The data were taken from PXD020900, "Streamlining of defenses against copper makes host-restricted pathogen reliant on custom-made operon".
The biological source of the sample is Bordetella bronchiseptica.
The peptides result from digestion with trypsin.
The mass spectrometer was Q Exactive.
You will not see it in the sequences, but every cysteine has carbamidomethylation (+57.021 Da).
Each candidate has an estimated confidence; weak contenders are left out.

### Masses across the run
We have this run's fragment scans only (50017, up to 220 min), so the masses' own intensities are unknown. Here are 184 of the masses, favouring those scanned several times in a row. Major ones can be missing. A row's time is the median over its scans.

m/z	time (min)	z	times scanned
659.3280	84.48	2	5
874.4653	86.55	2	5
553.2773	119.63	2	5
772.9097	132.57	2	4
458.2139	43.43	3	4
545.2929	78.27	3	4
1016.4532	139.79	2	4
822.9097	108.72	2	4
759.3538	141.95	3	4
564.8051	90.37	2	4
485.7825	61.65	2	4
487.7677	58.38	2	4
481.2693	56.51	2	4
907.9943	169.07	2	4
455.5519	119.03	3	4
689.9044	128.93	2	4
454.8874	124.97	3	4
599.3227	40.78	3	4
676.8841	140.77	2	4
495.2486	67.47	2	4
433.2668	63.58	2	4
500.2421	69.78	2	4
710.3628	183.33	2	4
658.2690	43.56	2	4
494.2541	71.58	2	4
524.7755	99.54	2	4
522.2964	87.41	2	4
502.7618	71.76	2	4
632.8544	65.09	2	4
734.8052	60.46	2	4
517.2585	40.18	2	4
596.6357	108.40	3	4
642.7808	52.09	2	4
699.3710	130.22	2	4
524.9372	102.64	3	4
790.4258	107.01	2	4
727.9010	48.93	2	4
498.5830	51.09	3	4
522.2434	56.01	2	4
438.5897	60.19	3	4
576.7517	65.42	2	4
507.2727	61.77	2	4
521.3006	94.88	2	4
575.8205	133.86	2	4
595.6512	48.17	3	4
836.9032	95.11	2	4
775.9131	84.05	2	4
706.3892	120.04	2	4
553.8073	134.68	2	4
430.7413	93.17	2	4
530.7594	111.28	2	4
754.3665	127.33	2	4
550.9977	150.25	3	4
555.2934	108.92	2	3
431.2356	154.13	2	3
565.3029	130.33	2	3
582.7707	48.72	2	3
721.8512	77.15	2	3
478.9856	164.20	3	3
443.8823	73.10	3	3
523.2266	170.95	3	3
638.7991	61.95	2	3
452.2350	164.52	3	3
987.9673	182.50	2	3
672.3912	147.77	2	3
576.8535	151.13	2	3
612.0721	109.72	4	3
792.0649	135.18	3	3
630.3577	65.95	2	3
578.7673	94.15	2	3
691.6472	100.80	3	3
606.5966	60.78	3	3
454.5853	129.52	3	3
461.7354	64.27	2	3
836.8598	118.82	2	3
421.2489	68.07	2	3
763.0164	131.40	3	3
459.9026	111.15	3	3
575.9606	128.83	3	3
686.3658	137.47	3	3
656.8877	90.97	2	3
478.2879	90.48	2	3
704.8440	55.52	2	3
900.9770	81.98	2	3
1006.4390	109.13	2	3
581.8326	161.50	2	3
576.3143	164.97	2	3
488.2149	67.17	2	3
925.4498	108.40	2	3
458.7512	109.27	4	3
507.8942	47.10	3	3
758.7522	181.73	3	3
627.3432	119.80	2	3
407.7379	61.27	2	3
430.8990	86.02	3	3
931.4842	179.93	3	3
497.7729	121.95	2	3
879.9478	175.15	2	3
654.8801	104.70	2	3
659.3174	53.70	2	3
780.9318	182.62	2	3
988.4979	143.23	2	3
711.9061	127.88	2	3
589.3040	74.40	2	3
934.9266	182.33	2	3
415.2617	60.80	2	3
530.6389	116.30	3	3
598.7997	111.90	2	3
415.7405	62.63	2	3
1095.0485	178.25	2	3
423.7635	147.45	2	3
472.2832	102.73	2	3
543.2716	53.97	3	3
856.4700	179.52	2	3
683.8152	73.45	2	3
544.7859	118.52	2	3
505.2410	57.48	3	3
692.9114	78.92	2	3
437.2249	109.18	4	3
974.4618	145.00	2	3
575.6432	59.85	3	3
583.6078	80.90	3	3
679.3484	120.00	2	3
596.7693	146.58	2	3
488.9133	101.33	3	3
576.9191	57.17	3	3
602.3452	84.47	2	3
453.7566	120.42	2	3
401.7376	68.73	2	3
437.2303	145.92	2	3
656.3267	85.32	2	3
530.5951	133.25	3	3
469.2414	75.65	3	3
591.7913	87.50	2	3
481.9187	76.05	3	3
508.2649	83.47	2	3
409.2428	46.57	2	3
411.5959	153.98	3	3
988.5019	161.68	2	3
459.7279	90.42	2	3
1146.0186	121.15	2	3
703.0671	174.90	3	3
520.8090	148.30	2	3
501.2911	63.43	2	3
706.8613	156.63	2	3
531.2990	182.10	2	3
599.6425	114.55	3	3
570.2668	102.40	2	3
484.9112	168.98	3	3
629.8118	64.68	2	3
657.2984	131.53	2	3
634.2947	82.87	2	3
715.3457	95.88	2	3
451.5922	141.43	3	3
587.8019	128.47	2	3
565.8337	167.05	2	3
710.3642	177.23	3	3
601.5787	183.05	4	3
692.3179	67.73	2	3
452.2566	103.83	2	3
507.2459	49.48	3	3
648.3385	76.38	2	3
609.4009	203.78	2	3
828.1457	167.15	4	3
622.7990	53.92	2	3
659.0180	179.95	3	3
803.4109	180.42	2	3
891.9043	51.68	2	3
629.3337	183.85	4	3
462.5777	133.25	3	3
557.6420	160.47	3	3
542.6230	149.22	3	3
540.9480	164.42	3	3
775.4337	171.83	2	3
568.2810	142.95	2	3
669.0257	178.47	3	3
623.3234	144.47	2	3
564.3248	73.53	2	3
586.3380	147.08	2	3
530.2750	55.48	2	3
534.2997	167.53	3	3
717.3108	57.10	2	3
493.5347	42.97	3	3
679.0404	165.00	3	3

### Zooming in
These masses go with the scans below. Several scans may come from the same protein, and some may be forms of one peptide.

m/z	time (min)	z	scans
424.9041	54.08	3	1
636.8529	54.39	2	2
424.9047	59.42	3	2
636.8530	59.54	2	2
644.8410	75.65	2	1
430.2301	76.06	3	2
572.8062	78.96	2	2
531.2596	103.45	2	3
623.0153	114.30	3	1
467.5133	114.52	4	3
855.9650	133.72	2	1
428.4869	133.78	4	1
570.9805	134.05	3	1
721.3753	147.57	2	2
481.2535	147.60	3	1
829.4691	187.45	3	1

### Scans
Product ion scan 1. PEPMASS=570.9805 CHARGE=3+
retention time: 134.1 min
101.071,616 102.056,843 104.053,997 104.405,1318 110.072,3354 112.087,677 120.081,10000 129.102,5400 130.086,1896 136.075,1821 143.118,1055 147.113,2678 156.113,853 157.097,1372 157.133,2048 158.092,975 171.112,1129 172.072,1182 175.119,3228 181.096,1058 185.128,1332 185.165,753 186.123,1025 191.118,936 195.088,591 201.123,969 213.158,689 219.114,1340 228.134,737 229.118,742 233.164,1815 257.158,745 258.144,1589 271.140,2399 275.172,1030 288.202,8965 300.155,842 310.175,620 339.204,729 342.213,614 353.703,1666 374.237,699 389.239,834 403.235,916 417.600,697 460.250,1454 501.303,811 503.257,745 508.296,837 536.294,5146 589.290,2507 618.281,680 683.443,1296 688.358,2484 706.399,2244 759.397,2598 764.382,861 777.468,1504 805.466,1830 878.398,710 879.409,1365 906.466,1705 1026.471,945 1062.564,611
Putative peptide: IREHIGVFAVEGDLR
Posterior probability: 0.99
Also possible: n/a
Peak annotations:
120.081 → immonium F
288.202 → y(2)
129.102 → int(GV-CO)
536.294 → b(4)
110.072 → immonium H
175.119 → y(1)
759.397 → y(7)
589.290 → y(5)
688.358 → y(6)
706.399 → b(6)
805.466 → b(7)
906.466 → y(8)
353.703 → b(6) 2+
777.468 → a(7)
460.250 → y(4)
157.097 → int(GV)
219.114 → int(FA)
171.112 → int(IG)
143.118 → int(IG-CO)
158.092 → y(1)-NH3
201.123 → int(VE-CO)
191.118 → b(3)-H2O 2+
102.056 → immonium E
300.155 → int(AVE)
508.296 → a(4)
229.118 → int(VE)
112.087 → immonium R-NH3
1062.564 → y(10)

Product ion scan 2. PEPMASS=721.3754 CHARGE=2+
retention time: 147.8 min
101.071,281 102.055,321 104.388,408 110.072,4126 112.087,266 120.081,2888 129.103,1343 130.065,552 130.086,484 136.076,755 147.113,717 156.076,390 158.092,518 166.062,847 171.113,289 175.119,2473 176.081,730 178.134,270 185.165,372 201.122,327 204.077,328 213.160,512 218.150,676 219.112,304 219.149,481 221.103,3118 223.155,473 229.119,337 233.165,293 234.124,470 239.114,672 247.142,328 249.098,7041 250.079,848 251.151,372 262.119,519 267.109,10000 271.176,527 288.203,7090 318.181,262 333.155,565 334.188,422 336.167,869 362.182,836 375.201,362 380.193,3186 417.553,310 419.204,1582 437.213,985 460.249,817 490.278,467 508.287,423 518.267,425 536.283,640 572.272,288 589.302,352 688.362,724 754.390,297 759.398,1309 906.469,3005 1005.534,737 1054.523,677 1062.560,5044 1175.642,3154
Relative to scan 1, the neutral mass is about 269.18 Da lighter. Shared peaks include that scan's y(1), y(2), y(4), y(6), y(7), y(8) and y(10). Moved by the same mass: scan 1's b(4) to 267.109 (b(2) here), b(6) to 437.213 (b(4) here), b(7) to 536.283 (b(5) here).
Putative peptide: EHIGVFAVEGDLR
Posterior probability: 0.99
Also possible: n/a
Peak annotations:
267.109 → b(2)
288.203 → y(2)
249.098 → b(2)-H2O
1062.560 → y(10)
110.072 → immonium H
380.193 → b(3)
1175.642 → y(11)
906.469 → y(8)
120.081 → immonium F
175.119 → y(1)
419.204 → b(4)-H2O
759.398 → y(7)
437.213 → b(4)
362.182 → b(3)-H2O
460.249 → y(4)
1005.534 → y(9)
688.362 → y(6)
239.114 → a(2)
536.283 → b(5)
271.176 → y(2)-NH3
158.092 → y(1)-NH3
219.149 → int(VF-CO)
223.155 → int(HI-CO)
508.287 → a(5)
251.151 → int(HI)
375.201 → int(GVFA)
229.119 → int(VE)
247.142 → int(VF)
201.122 → int(VE-CO)
102.055 → a(1)
219.112 → int(FA)
754.390 → b(7)
171.113 → int(IG)
572.272 → y(5)-NH3
112.087 → immonium R-NH3
318.181 → int(VFA)

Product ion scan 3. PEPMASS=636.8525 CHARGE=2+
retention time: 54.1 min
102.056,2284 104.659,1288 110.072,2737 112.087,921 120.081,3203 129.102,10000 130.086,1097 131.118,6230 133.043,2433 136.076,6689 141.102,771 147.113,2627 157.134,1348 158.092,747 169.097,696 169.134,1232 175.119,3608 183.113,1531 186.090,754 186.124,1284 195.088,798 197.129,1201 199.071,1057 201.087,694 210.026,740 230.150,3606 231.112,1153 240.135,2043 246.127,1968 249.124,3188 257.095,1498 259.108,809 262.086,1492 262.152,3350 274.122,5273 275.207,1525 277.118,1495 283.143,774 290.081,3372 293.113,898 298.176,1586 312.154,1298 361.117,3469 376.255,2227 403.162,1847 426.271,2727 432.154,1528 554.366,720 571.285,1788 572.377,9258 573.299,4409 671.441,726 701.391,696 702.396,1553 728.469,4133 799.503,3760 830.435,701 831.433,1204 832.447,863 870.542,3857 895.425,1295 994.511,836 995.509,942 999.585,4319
Putative peptide: ICEAAGVPVTKK
Posterior probability: 0.99
Also possible: n/a
Peak annotations:
129.102 → y(1)-H2O
572.377 → y(5)
274.122 → b(2)
999.585 → y(10)
728.469 → y(7)
870.542 → y(9)
799.503 → y(8)
361.117 → int(CEA)
426.271 → int(PVTK)
147.113 → y(1)
133.043 → immonium C(cam)
102.056 → immonium E
376.255 → y(3)
246.127 → a(2)
403.162 → b(3)
298.176 → int(PVT)
432.154 → int(CEAA)
275.207 → y(2)
130.086 → y(1)-NH3
671.441 → y(6)
554.366 → y(5)-H2O
Likely interfering peptide: EFYEKPTAER (2+, m/z 635.31): y(1) 175.119, b(2) 277.118, y(5) 573.299, y(6) 701.391, y(7) 830.435, b(7) 895.425

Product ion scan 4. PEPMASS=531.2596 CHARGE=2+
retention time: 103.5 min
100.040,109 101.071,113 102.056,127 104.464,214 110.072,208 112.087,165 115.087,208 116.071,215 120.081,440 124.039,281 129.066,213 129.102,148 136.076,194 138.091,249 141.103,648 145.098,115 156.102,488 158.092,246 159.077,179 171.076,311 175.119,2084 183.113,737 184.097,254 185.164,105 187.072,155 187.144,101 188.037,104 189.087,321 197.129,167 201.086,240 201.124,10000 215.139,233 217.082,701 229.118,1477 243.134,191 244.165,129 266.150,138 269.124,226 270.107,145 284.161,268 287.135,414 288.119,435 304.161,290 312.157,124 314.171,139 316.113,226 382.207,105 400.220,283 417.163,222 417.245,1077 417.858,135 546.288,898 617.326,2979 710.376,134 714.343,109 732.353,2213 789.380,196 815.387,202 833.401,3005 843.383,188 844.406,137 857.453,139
Putative peptide: DLTDAELER
Posterior probability: 0.99
Also possible: n/a
Peak annotations:
201.124 → a(2)
833.401 → y(7)
617.326 → y(5)
732.353 → y(6)
175.119 → y(1)
229.118 → b(2)
417.245 → y(3)
546.288 → y(4)
217.082 → int(TD)
288.119 → int(TDA)
287.135 → y(2)-NH3
189.087 → int(TD-CO)
304.161 → y(2)
400.220 → y(3)-NH3
158.092 → y(1)-NH3
201.086 → int(AE)
215.139 → int(LT)
316.113 → int(DAE)
417.163 → int(TDAE)
815.387 → y(7)-H2O
243.134 → int(EL)
159.077 → int(DA-CO)
197.129 → int(LT-H2O)
112.087 → immonium R-NH3
187.072 → int(DA)
270.107 → int(TDA-H2O)
314.171 → int(AEL)
102.056 → immonium E
312.157 → b(3)-H2O
714.343 → y(6)-H2O
187.144 → int(LT-CO)

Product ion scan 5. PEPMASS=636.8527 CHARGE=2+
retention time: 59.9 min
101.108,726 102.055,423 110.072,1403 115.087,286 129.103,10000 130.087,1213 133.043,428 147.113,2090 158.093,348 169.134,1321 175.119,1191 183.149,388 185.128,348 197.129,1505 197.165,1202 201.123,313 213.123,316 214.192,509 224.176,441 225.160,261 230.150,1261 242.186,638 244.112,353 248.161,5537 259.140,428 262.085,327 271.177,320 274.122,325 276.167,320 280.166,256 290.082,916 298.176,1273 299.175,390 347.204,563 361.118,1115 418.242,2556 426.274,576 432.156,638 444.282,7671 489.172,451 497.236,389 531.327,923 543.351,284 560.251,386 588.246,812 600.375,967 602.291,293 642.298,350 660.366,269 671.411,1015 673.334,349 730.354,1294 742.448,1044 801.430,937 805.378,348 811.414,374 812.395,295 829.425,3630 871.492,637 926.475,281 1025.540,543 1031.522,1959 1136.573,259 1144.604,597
Putative peptide: KICEAAGVPVTK
Posterior probability: 0.99
Also possible: n/a
Peak annotations:
129.103 → y(1)-H2O
444.282 → y(4)
248.161 → y(2)
829.425 → b(8)
147.113 → y(1)
1031.522 → y(10)
197.129 → int(VP)
169.134 → int(VP-CO)
730.354 → b(7)
298.176 → int(PVT)
230.150 → y(2)-H2O
130.087 → y(1)-NH3
361.118 → int(CEA)
742.448 → y(8)
671.411 → y(7)
600.375 → y(6)
801.430 → a(8)
290.082 → int(CE)
101.108 → a(1)
242.186 → b(2)
432.156 → int(CEAA)
871.492 → y(9)
1144.604 → y(11)
426.274 → y(4)-H2O
1025.540 → b(10)
214.192 → a(2)
224.176 → b(2)-H2O
133.043 → immonium C(cam)
102.055 → immonium E
811.414 → b(8)-H2O
673.334 → b(6)
262.085 → int(CE-CO)
274.122 → int(IC)
201.123 → int(VT)
812.395 → b(8)-NH3
543.351 → y(5)
926.475 → b(9)
225.160 → b(2)-NH3
280.166 → int(PVT-H2O)

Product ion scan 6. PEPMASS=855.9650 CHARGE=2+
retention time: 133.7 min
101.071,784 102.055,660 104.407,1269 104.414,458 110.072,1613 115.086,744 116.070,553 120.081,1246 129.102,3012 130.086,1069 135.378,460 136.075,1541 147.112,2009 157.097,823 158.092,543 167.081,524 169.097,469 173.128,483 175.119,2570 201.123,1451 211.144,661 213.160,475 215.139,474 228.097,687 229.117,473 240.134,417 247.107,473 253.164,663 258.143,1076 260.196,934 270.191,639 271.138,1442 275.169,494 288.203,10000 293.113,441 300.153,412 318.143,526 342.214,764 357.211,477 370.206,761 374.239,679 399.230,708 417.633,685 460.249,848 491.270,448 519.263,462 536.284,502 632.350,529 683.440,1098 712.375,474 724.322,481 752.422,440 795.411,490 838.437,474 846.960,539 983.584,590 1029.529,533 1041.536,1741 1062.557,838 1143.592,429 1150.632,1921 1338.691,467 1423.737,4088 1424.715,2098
The same neutral mass as scan 1, at another charge and at about the same time. The peaks in common include scan 1's b(4), y(1), y(2), y(4) and y(10).
Putative peptide: IREHIGVFAVEGDLR
Posterior probability: 0.99
Also possible: n/a
Peak annotations:
288.203 → y(2)
1423.737 → b(13)
129.102 → int(GV-CO)
175.119 → y(1)
1424.715 → y(13)-NH3
110.072 → immonium H
201.123 → int(VE-CO)
120.081 → immonium F
460.249 → y(4)
1062.557 → y(10)
157.097 → int(GV)
399.230 → b(3)
253.164 → b(2)-NH3
102.055 → immonium E
270.191 → b(2)
158.092 → y(1)-NH3
846.960 → precursor-H2O 2+
632.350 → b(5)-NH3
536.284 → b(4)
712.375 → b(13) 2+
229.117 → int(VE)
519.263 → b(4)-NH3
300.153 → int(AVE)

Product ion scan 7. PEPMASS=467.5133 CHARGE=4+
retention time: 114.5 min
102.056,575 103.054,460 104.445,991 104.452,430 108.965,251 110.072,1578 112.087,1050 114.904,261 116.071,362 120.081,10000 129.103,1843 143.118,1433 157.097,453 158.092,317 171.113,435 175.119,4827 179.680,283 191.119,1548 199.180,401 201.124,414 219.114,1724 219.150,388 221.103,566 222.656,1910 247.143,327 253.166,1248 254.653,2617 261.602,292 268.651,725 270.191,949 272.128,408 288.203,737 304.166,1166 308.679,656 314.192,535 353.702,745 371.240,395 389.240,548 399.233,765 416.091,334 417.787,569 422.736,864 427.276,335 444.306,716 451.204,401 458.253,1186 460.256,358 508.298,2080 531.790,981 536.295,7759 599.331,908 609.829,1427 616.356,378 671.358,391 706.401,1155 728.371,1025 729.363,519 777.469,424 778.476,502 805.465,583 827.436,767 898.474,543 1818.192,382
Relative to scan 1, the neutral mass is about 156.10 Da heavier. Recurring here: that scan's b(4), b(6), b(6) 2+, b(7) and y(1). Moved by the same mass: that scan's y(2) to 444.306 (y(3) here), y(4) to 616.356 (y(5) here).
Putative peptide: IREHIGVFAVEGDLRR
Posterior probability: 0.99
Also possible: n/a
Peak annotations:
120.081 → immonium F
536.295 → b(4)
175.119 → y(1)
508.298 → a(4)
222.656 → y(3) 2+
129.103 → int(GV-CO)
219.114 → int(FA)
110.072 → immonium H
191.119 → b(3)-H2O 2+
143.118 → int(IG-CO)
609.829 → y(11) 2+
253.166 → b(2)-NH3
458.253 → y(8) 2+
304.166 → int(GVF)
706.401 → b(6)
112.087 → immonium R-NH3
728.371 → y(6)-NH3
531.790 → y(9) 2+
270.191 → b(2)
599.331 → y(5)-NH3
422.736 → y(7) 2+
827.436 → y(7)-NH3
399.233 → b(3)
353.702 → b(6) 2+
268.651 → b(4) 2+
444.306 → y(3)
308.679 → y(5) 2+
805.465 → b(7)
102.056 → immonium E
898.474 → y(8)-NH3
314.192 → y(2)-NH3
157.097 → int(GV)
171.113 → int(IG)
777.469 → a(7)
371.240 → a(3)
219.150 → int(VF-CO)
616.356 → y(5)
427.276 → y(3)-NH3
247.143 → int(VF)
158.092 → y(1)-NH3

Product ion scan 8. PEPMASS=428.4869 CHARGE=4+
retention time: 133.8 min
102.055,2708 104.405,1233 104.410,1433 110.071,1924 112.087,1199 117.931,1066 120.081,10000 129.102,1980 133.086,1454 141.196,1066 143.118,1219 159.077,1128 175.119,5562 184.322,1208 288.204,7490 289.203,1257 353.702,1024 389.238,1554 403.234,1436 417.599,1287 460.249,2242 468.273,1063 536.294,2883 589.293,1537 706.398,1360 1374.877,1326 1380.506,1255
The same neutral mass as scan 1, at another charge and at about the same time. Recurring here: that scan's b(4), b(6), b(6) 2+, y(1), y(2), y(4) and y(5).
Putative peptide: IREHIGVFAVEGDLR
Posterior probability: 0.99
Also possible: n/a
Peak annotations:
120.081 → immonium F
288.204 → y(2)
175.119 → y(1)
536.294 → b(4)
102.055 → immonium E
460.249 → y(4)
110.071 → immonium H
589.293 → y(5)
403.234 → y(3)
706.398 → b(6)
112.087 → immonium R-NH3
353.702 → b(6) 2+

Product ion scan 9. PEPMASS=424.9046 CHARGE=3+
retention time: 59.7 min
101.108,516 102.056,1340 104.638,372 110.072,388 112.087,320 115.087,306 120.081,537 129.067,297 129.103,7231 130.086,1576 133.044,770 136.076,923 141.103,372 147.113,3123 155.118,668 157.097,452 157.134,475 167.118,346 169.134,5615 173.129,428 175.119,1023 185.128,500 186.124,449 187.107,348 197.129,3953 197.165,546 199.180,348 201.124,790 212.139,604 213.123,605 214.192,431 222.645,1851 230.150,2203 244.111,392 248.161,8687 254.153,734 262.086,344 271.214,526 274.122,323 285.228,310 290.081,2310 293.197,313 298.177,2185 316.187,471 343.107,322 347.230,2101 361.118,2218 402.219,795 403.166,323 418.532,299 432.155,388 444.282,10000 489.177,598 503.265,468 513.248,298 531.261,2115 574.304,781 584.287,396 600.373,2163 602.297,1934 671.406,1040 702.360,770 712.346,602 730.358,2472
The same neutral mass as scan 5, in a different charge state and at about the same time. The peaks in common include that scan's b(7), y(1), y(2), y(4), y(6) and y(7).
Putative peptide: KICEAAGVPVTK
Posterior probability: 0.99
Also possible: n/a
Peak annotations:
444.282 → y(4)
248.161 → y(2)
129.103 → y(1)-H2O
169.134 → int(VP-CO)
197.129 → int(VP)
147.113 → y(1)
730.358 → b(7)
290.081 → int(CE)
361.118 → int(CEA)
230.150 → y(2)-H2O
298.177 → int(PVT)
600.373 → y(6)
531.261 → b(4)
347.230 → y(3)
602.297 → b(5)
222.645 → y(4) 2+
130.086 → y(1)-NH3
102.056 → immonium E
671.406 → y(7)
402.219 → b(3)
201.124 → int(VT)
574.304 → a(5)
702.360 → a(7)
133.044 → immonium C(cam)
712.346 → b(7)-H2O
101.108 → a(1)
503.265 → a(4)
157.097 → int(GV)
214.192 → a(2)
173.129 → int(VT-CO)
584.287 → b(5)-H2O
432.155 → int(CEAA)
262.086 → int(CE-CO)
403.166 → int(ICE)
274.122 → int(IC)
343.107 → int(CEA-H2O)
513.248 → b(4)-H2O
129.067 → int(AG)

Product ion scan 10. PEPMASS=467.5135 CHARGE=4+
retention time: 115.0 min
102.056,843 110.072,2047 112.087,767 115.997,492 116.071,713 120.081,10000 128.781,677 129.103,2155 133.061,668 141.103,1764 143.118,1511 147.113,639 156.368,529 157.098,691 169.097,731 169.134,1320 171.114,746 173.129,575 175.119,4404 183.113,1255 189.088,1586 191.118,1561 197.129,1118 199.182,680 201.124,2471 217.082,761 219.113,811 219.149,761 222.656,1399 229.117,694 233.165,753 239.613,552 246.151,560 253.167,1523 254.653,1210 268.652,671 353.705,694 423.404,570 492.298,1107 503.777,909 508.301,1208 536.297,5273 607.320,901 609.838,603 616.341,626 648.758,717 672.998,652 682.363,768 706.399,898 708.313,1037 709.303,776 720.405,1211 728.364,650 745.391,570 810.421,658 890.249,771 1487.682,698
The same precursor as scan 7. Shared peaks include that scan's b(4), b(4) 2+, b(6), b(6) 2+, y(1), y(3) 2+ and y(11) 2+.
Putative peptide: IREHIGVFAVEGDLRR
Posterior probability: 0.90
Also possible: n/a
Peak annotations:
120.081 → immonium F
536.297 → b(4)
175.119 → y(1)
201.124 → int(VE-CO)
129.103 → int(GV-CO)
110.072 → immonium H
191.118 → b(3)-H2O 2+
253.167 → b(2)-NH3
143.118 → int(IG-CO)
222.656 → y(3) 2+
508.301 → a(4)
503.777 → b(9)-NH3 2+
706.399 → b(6)
102.056 → immonium E
219.113 → int(FA)
112.087 → immonium R-NH3
171.114 → int(IG)
229.117 → int(VE)
353.705 → b(6) 2+
157.098 → int(GV)
268.652 → b(4) 2+
728.364 → y(6)-NH3
616.341 → y(5)
609.838 → y(11) 2+
745.391 → y(6)

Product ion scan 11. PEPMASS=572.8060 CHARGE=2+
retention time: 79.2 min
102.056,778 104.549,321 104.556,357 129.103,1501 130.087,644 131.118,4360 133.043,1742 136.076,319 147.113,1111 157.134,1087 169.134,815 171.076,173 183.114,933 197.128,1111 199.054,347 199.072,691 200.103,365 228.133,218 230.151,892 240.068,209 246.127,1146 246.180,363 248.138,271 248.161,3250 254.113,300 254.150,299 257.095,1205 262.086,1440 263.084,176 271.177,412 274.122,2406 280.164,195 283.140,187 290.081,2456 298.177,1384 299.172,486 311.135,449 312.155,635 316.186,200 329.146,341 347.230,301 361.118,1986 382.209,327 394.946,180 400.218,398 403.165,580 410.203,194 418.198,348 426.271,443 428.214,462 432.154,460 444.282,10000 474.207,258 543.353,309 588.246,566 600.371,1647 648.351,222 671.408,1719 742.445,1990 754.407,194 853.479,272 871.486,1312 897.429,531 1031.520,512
Relative to scan 3, this peptide measures about 128.09 Da lighter. The peaks in common include that scan's b(2), b(3) and y(1). Moved by the same mass: that scan's y(3) to 248.161 (y(2) here), y(5) to 444.282 (y(4) here), y(6) to 543.353 (y(5) here), y(7) to 600.371 (y(6) here), y(8) to 671.408 (y(7) here).
Putative peptide: ICEAAGVPVTK
Posterior probability: 0.99
Also possible: n/a
Peak annotations:
444.282 → y(4)
248.161 → y(2)
290.081 → int(CE)
274.122 → b(2)
742.445 → y(8)
361.118 → int(CEA)
133.043 → immonium C(cam)
671.408 → y(7)
600.371 → y(6)
129.103 → y(1)-H2O
262.086 → int(CE-CO)
298.177 → int(PVT)
871.486 → y(9)
246.127 → a(2)
197.128 → int(VP)
147.113 → y(1)
230.151 → y(2)-H2O
169.134 → int(VP-CO)
102.056 → immonium E
130.087 → y(1)-NH3
403.165 → b(3)
1031.520 → y(10)
299.172 → int(AAGV)
432.154 → int(CEAA)
426.271 → y(4)-H2O
200.103 → int(AAG)
329.146 → int(EAAG)
543.353 → y(5)
347.230 → y(3)
254.150 → int(GVP)
853.479 → y(9)-H2O
474.207 → b(4)
228.133 → int(AGV)
280.164 → int(PVT-H2O)

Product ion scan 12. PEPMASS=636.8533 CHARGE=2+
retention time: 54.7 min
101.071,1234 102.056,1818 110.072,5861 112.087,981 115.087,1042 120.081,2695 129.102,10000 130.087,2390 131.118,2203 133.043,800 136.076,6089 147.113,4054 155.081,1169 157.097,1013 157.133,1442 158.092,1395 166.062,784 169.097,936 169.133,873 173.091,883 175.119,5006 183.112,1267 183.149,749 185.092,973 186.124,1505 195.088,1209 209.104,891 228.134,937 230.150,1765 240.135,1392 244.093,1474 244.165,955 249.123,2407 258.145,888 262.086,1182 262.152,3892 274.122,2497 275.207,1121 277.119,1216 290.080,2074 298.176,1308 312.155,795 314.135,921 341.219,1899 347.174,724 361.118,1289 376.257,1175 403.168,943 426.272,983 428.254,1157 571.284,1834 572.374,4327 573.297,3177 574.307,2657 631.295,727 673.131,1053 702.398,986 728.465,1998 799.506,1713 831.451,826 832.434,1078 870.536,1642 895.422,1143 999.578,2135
Same precursor as scan 3. Recurring here: that scan's y(1), y(2), y(3), y(5), y(7), y(8), y(9) and y(10).
Putative peptide: ICEAAGVPVTKK
Posterior probability: 0.99
Also possible: n/a
Peak annotations:
129.102 → y(1)-H2O
572.374 → y(5)
147.113 → y(1)
274.122 → b(2)
130.087 → y(1)-NH3
999.578 → y(10)
728.465 → y(7)
102.056 → immonium E
799.506 → y(8)
870.536 → y(9)
298.176 → int(PVT)
361.118 → int(CEA)
376.257 → y(3)
275.207 → y(2)
426.272 → int(PVTK)
403.168 → b(3)
228.134 → int(AGV)
133.043 → immonium C(cam)

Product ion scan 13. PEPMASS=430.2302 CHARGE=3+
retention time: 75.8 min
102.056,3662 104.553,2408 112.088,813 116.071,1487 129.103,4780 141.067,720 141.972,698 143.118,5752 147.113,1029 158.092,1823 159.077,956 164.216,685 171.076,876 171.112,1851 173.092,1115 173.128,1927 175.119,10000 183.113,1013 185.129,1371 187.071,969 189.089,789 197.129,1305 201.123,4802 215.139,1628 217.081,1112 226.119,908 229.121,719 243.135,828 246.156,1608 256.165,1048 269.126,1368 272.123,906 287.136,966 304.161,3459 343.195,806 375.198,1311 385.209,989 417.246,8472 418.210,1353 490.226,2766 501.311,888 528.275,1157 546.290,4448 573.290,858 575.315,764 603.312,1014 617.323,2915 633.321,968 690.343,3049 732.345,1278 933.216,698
Against scan 4, the neutral mass is about 227.16 Da heavier. Recurring here: scan 4's y(1), y(2), y(3), y(4), y(5) and y(6).
Putative peptide: VKDLTDAELER
Posterior probability: 0.98
Also possible: n/a
Peak annotations:
175.119 → y(1)
417.246 → y(3)
546.290 → y(4)
102.056 → immonium E
304.161 → y(2)
617.323 → y(5)
158.092 → y(1)-NH3
732.345 → y(6)
528.275 → y(4)-H2O
287.136 → y(2)-NH3
112.088 → immonium R-NH3
343.195 → b(3)

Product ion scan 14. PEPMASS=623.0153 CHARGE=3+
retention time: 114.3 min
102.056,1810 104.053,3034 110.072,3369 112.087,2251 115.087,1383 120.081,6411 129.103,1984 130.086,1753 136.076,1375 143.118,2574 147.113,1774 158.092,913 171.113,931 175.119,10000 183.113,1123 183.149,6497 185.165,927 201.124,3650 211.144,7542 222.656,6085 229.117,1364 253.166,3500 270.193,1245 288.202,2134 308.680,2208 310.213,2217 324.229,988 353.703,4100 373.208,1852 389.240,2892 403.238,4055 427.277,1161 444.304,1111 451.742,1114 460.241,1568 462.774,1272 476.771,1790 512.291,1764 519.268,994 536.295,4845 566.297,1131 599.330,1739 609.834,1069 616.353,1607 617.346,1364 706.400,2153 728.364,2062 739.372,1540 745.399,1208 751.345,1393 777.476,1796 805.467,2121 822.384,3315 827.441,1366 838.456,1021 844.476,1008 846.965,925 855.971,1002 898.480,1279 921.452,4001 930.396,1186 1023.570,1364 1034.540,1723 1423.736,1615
Same neutral mass as scan 7, in a different charge state and at about the same time. Recurring here: that scan's b(6) 2+, b(7), y(1), y(3), y(3) 2+, y(5), y(5) 2+ and y(11) 2+.
Putative peptide: IREHIGVFAVEGDLRR
Posterior probability: 0.99
Also possible: n/a
Peak annotations:
175.119 → y(1)
120.081 → immonium F
222.656 → y(3) 2+
536.295 → b(4)
353.703 → b(6) 2+
403.238 → b(7) 2+
201.124 → int(VE-CO)
253.166 → b(2)-NH3
110.072 → immonium H
143.118 → int(IG-CO)
112.087 → immonium R-NH3
308.680 → y(5) 2+
706.400 → b(6)
805.467 → b(7)
728.364 → y(6)-NH3
102.056 → immonium E
777.476 → a(7)
476.771 → b(8) 2+
512.291 → b(9) 2+
599.330 → y(5)-NH3
1423.736 → b(13)
616.353 → y(5)
827.441 → y(7)-NH3
617.346 → precursor-NH3 3+
229.117 → int(VE)
1023.570 → b(9)
898.480 → y(8)-NH3
270.193 → b(2)
745.399 → y(6)
427.277 → y(3)-NH3
444.304 → y(3)
609.834 → y(11) 2+
838.456 → b(15)-NH3 2+
519.268 → b(4)-NH3
171.113 → int(IG)
846.965 → b(15) 2+
158.092 → y(1)-NH3
Likely interfering peptide: IPLVASDTDSVK (2+, m/z 622.84): y(1) 147.113, b(2) 211.144, b(3) 324.229, y(7) 751.345, y(8) 822.384, y(9) 921.452, y(10) 1034.540

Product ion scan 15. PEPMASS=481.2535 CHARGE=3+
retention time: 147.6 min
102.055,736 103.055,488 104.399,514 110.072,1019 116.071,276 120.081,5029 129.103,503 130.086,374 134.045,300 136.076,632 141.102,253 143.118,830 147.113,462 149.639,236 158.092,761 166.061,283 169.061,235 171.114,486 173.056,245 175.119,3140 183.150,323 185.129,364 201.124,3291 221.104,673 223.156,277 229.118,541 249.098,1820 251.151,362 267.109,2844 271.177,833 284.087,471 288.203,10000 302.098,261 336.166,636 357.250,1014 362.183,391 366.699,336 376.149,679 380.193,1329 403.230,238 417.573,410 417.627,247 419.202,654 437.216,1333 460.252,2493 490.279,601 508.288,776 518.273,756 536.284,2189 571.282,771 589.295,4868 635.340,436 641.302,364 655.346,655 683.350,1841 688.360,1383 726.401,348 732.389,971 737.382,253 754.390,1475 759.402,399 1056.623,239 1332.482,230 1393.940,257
The same neutral mass as scan 2, at another charge and at about the same time. The peaks in common include that scan's b(4), b(5), b(7), y(1), y(2), y(4), y(6) and y(7).
Putative peptide: EHIGVFAVEGDLR
Posterior probability: 0.99
Also possible: n/a
Peak annotations:
288.203 → y(2)
120.081 → immonium F
589.295 → y(5)
201.124 → int(VE-CO)
175.119 → y(1)
267.109 → b(2)
460.252 → y(4)
536.284 → b(5)
683.350 → b(6)
249.098 → b(2)-H2O
754.390 → b(7)
688.360 → y(6)
437.216 → b(4)
380.193 → b(3)
110.072 → immonium H
271.177 → y(2)-NH3
143.118 → int(IG-CO)
508.288 → a(5)
571.282 → y(5)-H2O
158.092 → y(1)-NH3
518.273 → b(5)-H2O
102.055 → a(1)
419.202 → b(4)-H2O
229.118 → int(VE)
171.114 → int(IG)
284.087 → int(EGD-H2O)
759.402 → y(7)
362.183 → b(3)-H2O
251.151 → int(HI)
223.156 → int(HI-CO)
302.098 → int(EGD)
173.056 → int(GD)
403.230 → y(3)

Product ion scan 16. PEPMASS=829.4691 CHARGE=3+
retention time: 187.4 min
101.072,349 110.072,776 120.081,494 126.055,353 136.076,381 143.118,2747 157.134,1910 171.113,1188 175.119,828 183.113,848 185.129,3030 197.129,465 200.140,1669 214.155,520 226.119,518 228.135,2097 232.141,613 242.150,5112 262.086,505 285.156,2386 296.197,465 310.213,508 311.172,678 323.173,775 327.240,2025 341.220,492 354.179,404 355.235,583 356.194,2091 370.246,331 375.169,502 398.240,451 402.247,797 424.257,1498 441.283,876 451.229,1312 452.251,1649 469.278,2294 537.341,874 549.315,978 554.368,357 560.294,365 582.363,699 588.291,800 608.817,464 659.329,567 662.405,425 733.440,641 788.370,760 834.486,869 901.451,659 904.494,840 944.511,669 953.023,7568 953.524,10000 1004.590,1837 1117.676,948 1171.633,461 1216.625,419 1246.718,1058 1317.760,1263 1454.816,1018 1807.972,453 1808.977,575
Putative peptide: IAGINIPPQQHAEIGLTAIFGIGR
Posterior probability: 0.99
Also possible: n/a
Peak annotations:
953.524 → y(18) 2+ 13C
953.023 → y(18) 2+
242.150 → b(3)
185.129 → b(2)
143.118 → int(GI-CO)
285.156 → int(GIN)
469.278 → b(5)
228.135 → int(IN)
356.194 → int(AGIN)
327.240 → a(4)
157.134 → a(2)
1004.590 → y(10)
200.140 → int(IN-CO)
452.251 → b(5)-NH3
451.229 → int(PPQQ)
1317.760 → y(13)
171.113 → int(GI)
1246.718 → y(12)
1454.816 → y(14)
549.315 → y(5)
1117.676 → y(11)
441.283 → a(5)
834.486 → y(8)
904.494 → y(17) 2+
175.119 → y(1)
588.291 → int(PPQQH)
402.247 → y(4)
110.072 → immonium H
323.173 → int(PPQ)
582.363 → b(6)
944.511 → y(18)-NH3 2+
733.440 → y(7)
232.141 → y(2)
355.235 → b(4)
1808.977 → y(17) 13C
659.329 → int(PPQQHA)
214.155 → a(3)
226.119 → int(PQ)
120.081 → immonium F
341.220 → int(INI)
1807.972 → y(17)
398.240 → int(GINI)
662.405 → y(6)
354.179 → int(PQQ)
554.368 → a(6)
101.072 → immonium Q

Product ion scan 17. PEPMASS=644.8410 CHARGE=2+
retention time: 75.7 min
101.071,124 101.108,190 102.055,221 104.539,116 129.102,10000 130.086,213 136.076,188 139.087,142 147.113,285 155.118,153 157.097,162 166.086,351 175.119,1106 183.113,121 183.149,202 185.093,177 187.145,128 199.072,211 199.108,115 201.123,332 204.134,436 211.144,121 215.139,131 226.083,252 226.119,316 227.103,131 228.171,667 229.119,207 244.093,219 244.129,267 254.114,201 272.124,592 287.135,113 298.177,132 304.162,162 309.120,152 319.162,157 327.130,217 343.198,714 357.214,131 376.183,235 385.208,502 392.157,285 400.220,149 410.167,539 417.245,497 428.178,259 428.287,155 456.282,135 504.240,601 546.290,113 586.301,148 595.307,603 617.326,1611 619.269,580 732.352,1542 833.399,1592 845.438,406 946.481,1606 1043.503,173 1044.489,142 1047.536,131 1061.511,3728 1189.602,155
The same neutral mass as scan 13, in a different charge state and at about the same time. Recurring here: that scan's b(3), y(1), y(2), y(3), y(4), y(5) and y(6).
Putative peptide: VKDLTDAELER
Posterior probability: 0.99
Also possible: n/a
Peak annotations:
1061.511 → y(9)
617.326 → y(5)
946.481 → y(8)
833.399 → y(7)
732.352 → y(6)
175.119 → y(1)
343.198 → b(3)
228.171 → b(2)
595.307 → y(10) 2+
417.245 → y(3)
201.123 → int(DL-CO)
244.129 → int(KD)
102.055 → immonium E
229.119 → int(DL)
101.108 → immonium K
1043.503 → y(9)-H2O
304.162 → y(2)
428.287 → a(4)
1189.602 → y(10)
400.220 → y(3)-NH3
586.301 → y(10)-H2O 2+
1044.489 → y(9)-NH3
456.282 → b(4)
215.139 → int(LT)
357.214 → int(KDL)
187.145 → int(LT-CO)
211.144 → b(2)-NH3
546.290 → y(4)
287.135 → y(2)-NH3
Likely interfering peptide: ENTTIIDGAGDGK (2+, m/z 645.81): y(1) 147.113, y(2) 204.134, b(2) 244.093, y(3) 319.162, y(4) 376.183, y(6) 504.240, y(7) 619.269, y(9) 845.438, y(11) 1047.536

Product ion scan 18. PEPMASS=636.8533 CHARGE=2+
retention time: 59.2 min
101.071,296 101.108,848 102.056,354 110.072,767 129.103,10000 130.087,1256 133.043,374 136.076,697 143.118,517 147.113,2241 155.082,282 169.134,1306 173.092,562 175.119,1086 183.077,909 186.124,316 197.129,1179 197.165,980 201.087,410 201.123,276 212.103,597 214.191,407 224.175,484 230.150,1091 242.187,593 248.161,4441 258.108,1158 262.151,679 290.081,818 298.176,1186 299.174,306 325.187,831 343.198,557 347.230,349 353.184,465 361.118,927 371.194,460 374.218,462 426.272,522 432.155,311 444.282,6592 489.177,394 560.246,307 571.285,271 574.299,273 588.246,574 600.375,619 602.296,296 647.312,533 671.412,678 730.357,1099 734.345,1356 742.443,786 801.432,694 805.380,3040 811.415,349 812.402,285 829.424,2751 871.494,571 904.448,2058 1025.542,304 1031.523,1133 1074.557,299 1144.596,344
The same neutral mass as scan 9, in a different charge state. The peaks in common include scan 9's b(5), b(7), y(1), y(2), y(3), y(4), y(6) and y(7).
Putative peptide: KICEAAGVPVTK
Posterior probability: 0.99
Also possible: n/a
Peak annotations:
129.103 → y(1)-H2O
444.282 → y(4)
248.161 → y(2)
829.424 → b(8)
147.113 → y(1)
169.134 → int(VP-CO)
130.087 → y(1)-NH3
298.176 → int(PVT)
197.129 → int(VP)
1031.523 → y(10)
730.357 → b(7)
230.150 → y(2)-H2O
361.118 → int(CEA)
183.077 → int(EA-H2O)
101.108 → a(1)
325.187 → int(AGVP)
290.081 → int(CE)
742.443 → y(8)
801.432 → a(8)
671.412 → y(7)
600.375 → y(6)
242.187 → b(2)
871.494 → y(9)
173.092 → int(EA-CO)
426.272 → y(4)-H2O
224.175 → b(2)-H2O
374.218 → a(3)
201.087 → int(EA)
214.191 → a(2)
133.043 → immonium C(cam)
102.056 → immonium E
347.230 → y(3)
811.415 → b(8)-H2O
1144.596 → y(11)
432.155 → int(CEAA)
299.174 → int(AAGV)
1025.542 → b(10)
602.296 → b(5)
812.402 → b(8)-NH3
201.123 → int(VT)
574.299 → a(5)

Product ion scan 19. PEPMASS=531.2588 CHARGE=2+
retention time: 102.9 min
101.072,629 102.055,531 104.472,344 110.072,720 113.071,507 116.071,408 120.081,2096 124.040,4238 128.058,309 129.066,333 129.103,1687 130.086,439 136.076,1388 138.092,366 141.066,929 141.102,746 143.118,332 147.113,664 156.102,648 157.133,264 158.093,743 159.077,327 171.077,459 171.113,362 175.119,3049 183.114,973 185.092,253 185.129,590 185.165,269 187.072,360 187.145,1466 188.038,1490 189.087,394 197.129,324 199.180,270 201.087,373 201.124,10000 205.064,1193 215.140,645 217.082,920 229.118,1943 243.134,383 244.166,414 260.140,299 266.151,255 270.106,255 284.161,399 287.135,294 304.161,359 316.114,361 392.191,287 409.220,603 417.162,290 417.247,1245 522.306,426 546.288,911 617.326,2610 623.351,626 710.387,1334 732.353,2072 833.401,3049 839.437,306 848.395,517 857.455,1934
Same precursor as scan 4. The peaks in common include that scan's b(2), y(1), y(2), y(3), y(4), y(5), y(6) and y(7).
Putative peptide: DLTDAELER
Posterior probability: 0.99
Also possible: n/a
Peak annotations:
201.124 → a(2)
175.119 → y(1)
833.401 → y(7)
617.326 → y(5)
732.353 → y(6)
229.118 → b(2)
187.145 → int(LT-CO)
417.247 → y(3)
217.082 → int(TD)
546.288 → y(4)
158.093 → y(1)-NH3
215.140 → int(LT)
102.055 → immonium E
189.087 → int(TD-CO)
243.134 → int(EL)
201.087 → int(AE)
316.114 → int(DAE)
187.072 → int(DA)
304.161 → y(2)
159.077 → int(DA-CO)
197.129 → int(LT-H2O)
287.135 → y(2)-NH3
417.162 → int(TDAE)

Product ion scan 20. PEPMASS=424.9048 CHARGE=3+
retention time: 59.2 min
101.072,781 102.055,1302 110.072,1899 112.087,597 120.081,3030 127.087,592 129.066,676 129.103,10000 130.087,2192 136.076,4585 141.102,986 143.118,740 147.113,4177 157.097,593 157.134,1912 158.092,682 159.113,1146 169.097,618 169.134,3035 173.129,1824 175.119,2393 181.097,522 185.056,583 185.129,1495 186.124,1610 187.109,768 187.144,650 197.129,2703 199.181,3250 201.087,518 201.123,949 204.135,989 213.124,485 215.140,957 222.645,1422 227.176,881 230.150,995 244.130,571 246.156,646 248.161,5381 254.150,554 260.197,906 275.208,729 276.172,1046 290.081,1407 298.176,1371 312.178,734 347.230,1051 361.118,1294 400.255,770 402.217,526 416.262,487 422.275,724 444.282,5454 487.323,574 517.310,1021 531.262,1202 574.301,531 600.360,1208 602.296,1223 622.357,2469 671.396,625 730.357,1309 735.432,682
Same neutral mass as scan 18, at another charge and at about the same time. Recurring here: that scan's b(5), b(7), y(1), y(2), y(3) and y(4).
Putative peptide: KICEAAGVPVTK
Posterior probability: 0.99
Also possible: n/a
Peak annotations:
129.103 → y(1)-H2O
444.282 → y(4)
248.161 → y(2)
147.113 → y(1)
130.087 → y(1)-NH3
222.645 → y(4) 2+
298.176 → int(PVT)
730.357 → b(7)
102.055 → immonium E
361.118 → int(CEA)
602.296 → b(5)
531.262 → b(4)
347.230 → y(3)
230.150 → y(2)-H2O
254.150 → int(GVP)
574.301 → a(5)
402.217 → b(3)

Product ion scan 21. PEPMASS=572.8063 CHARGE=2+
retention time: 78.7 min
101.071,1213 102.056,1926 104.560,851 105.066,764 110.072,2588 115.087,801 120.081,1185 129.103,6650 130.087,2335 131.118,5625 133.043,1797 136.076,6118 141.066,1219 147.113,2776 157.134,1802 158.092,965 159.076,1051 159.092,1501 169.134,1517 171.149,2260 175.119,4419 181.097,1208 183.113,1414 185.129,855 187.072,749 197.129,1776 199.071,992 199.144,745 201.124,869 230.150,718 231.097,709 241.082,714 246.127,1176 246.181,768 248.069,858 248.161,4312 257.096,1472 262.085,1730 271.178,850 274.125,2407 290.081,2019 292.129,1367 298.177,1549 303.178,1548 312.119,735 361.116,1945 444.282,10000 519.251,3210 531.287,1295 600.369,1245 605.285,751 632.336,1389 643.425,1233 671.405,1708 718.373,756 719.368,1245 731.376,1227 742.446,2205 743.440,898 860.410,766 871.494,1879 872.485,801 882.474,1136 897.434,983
Same precursor as scan 11. Recurring here: scan 11's b(2), y(1), y(2), y(4), y(6), y(7), y(8) and y(9).
Putative peptide: ICEAAGVPVTK
Posterior probability: 0.99
Also possible: n/a
Peak annotations:
444.282 → y(4)
129.103 → y(1)-H2O
248.161 → y(2)
147.113 → y(1)
274.125 → b(2)
130.087 → y(1)-NH3
742.446 → y(8)
361.116 → int(CEA)
102.056 → immonium E
871.494 → y(9)
133.043 → immonium C(cam)
671.405 → y(7)
298.177 → int(PVT)
600.369 → y(6)
246.127 → a(2)
897.434 → b(9)
230.150 → y(2)-H2O

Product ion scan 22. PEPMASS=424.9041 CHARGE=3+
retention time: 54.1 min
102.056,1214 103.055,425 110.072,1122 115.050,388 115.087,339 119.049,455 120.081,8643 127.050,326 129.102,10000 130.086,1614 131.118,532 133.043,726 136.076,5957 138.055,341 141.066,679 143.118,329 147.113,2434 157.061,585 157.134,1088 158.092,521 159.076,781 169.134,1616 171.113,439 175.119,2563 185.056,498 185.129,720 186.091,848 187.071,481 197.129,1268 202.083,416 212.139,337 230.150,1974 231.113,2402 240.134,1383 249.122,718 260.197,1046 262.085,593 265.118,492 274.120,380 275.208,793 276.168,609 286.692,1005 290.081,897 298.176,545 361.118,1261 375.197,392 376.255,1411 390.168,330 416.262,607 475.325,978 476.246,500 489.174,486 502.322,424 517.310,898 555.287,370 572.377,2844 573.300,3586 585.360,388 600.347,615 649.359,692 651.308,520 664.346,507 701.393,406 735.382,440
Same neutral mass as scan 3, at another charge and at about the same time. Shared peaks include that scan's b(2), y(1), y(2), y(3) and y(5).
Putative peptide: ICEAAGVPVTKK
Posterior probability: 0.99
Also possible: n/a
Peak annotations:
129.102 → y(1)-H2O
572.377 → y(5)
147.113 → y(1)
130.086 → y(1)-NH3
376.255 → y(3)
102.056 → immonium E
286.692 → y(5) 2+
475.325 → y(4)
275.208 → y(2)
133.043 → immonium C(cam)
274.120 → b(2)
555.287 → b(11)-NH3 2+

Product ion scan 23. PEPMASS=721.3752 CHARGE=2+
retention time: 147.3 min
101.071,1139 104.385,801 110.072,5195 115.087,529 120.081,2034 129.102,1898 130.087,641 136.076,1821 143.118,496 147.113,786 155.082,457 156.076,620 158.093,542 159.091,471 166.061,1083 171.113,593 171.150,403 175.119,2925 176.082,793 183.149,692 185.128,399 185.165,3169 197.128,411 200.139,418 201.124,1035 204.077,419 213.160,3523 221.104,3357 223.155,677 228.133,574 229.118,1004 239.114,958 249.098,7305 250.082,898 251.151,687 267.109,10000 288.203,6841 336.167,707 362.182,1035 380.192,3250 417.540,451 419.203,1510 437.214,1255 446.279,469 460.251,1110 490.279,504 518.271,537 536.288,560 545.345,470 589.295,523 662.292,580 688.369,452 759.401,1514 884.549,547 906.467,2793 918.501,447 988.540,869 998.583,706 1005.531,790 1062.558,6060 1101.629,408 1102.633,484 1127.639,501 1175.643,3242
Same precursor as scan 2. Recurring here: scan 2's y(2), y(4), y(6), y(7), y(8), y(9), y(10) and y(11).
Putative peptide: EHIGVFAVEGDLR
Posterior probability: 0.99
Also possible: n/a
Peak annotations:
267.109 → b(2)
249.098 → b(2)-H2O
288.203 → y(2)
1062.558 → y(10)
110.072 → immonium H
380.192 → b(3)
1175.643 → y(11)
175.119 → y(1)
906.467 → y(8)
120.081 → immonium F
759.401 → y(7)
419.203 → b(4)-H2O
437.214 → b(4)
460.251 → y(4)
201.124 → int(VE-CO)
362.182 → b(3)-H2O
229.118 → int(VE)
239.114 → a(2)
1005.531 → y(9)
251.151 → int(HI)
223.155 → int(HI-CO)
171.113 → int(IG)
536.288 → b(5)
158.093 → y(1)-NH3
518.271 → b(5)-H2O
589.295 → y(5)
143.118 → int(IG-CO)
688.369 → y(6)

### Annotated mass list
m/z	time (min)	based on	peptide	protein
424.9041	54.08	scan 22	ICEAAGVPVTKK	rpsM
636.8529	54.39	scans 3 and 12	ICEAAGVPVTKK	rpsM
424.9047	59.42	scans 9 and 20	KICEAAGVPVTK	rpsM
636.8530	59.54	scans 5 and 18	KICEAAGVPVTK	rpsM
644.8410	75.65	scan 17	VKDLTDAELER	rpsM
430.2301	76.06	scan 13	VKDLTDAELER	rpsM
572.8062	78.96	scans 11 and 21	ICEAAGVPVTK	rpsM
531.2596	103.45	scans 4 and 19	DLTDAELER	rpsM
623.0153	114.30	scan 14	IREHIGVFAVEGDLRR	rpsM
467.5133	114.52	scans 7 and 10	IREHIGVFAVEGDLRR	rpsM
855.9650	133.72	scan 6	IREHIGVFAVEGDLR	rpsM
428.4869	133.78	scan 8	IREHIGVFAVEGDLR	rpsM
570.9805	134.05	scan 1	IREHIGVFAVEGDLR	rpsM
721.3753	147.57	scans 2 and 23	EHIGVFAVEGDLR	rpsM
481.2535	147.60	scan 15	EHIGVFAVEGDLR	rpsM
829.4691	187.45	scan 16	IAGINIPPQQHAEIGLTAIFGIGR	rpsM

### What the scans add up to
- Scans 1, 2, 3, 4, 5, 6, 7, 8, 9, 10, 11, 12, 13, 14, 15, 16, 17, 18, 19, 20, 21, 22 and 23: 9 peptides of Small ribosomal subunit protein uS13 (rpsM, Q7WRA0). These scans cover residues 4-27 and 32-71 of its 121 residues.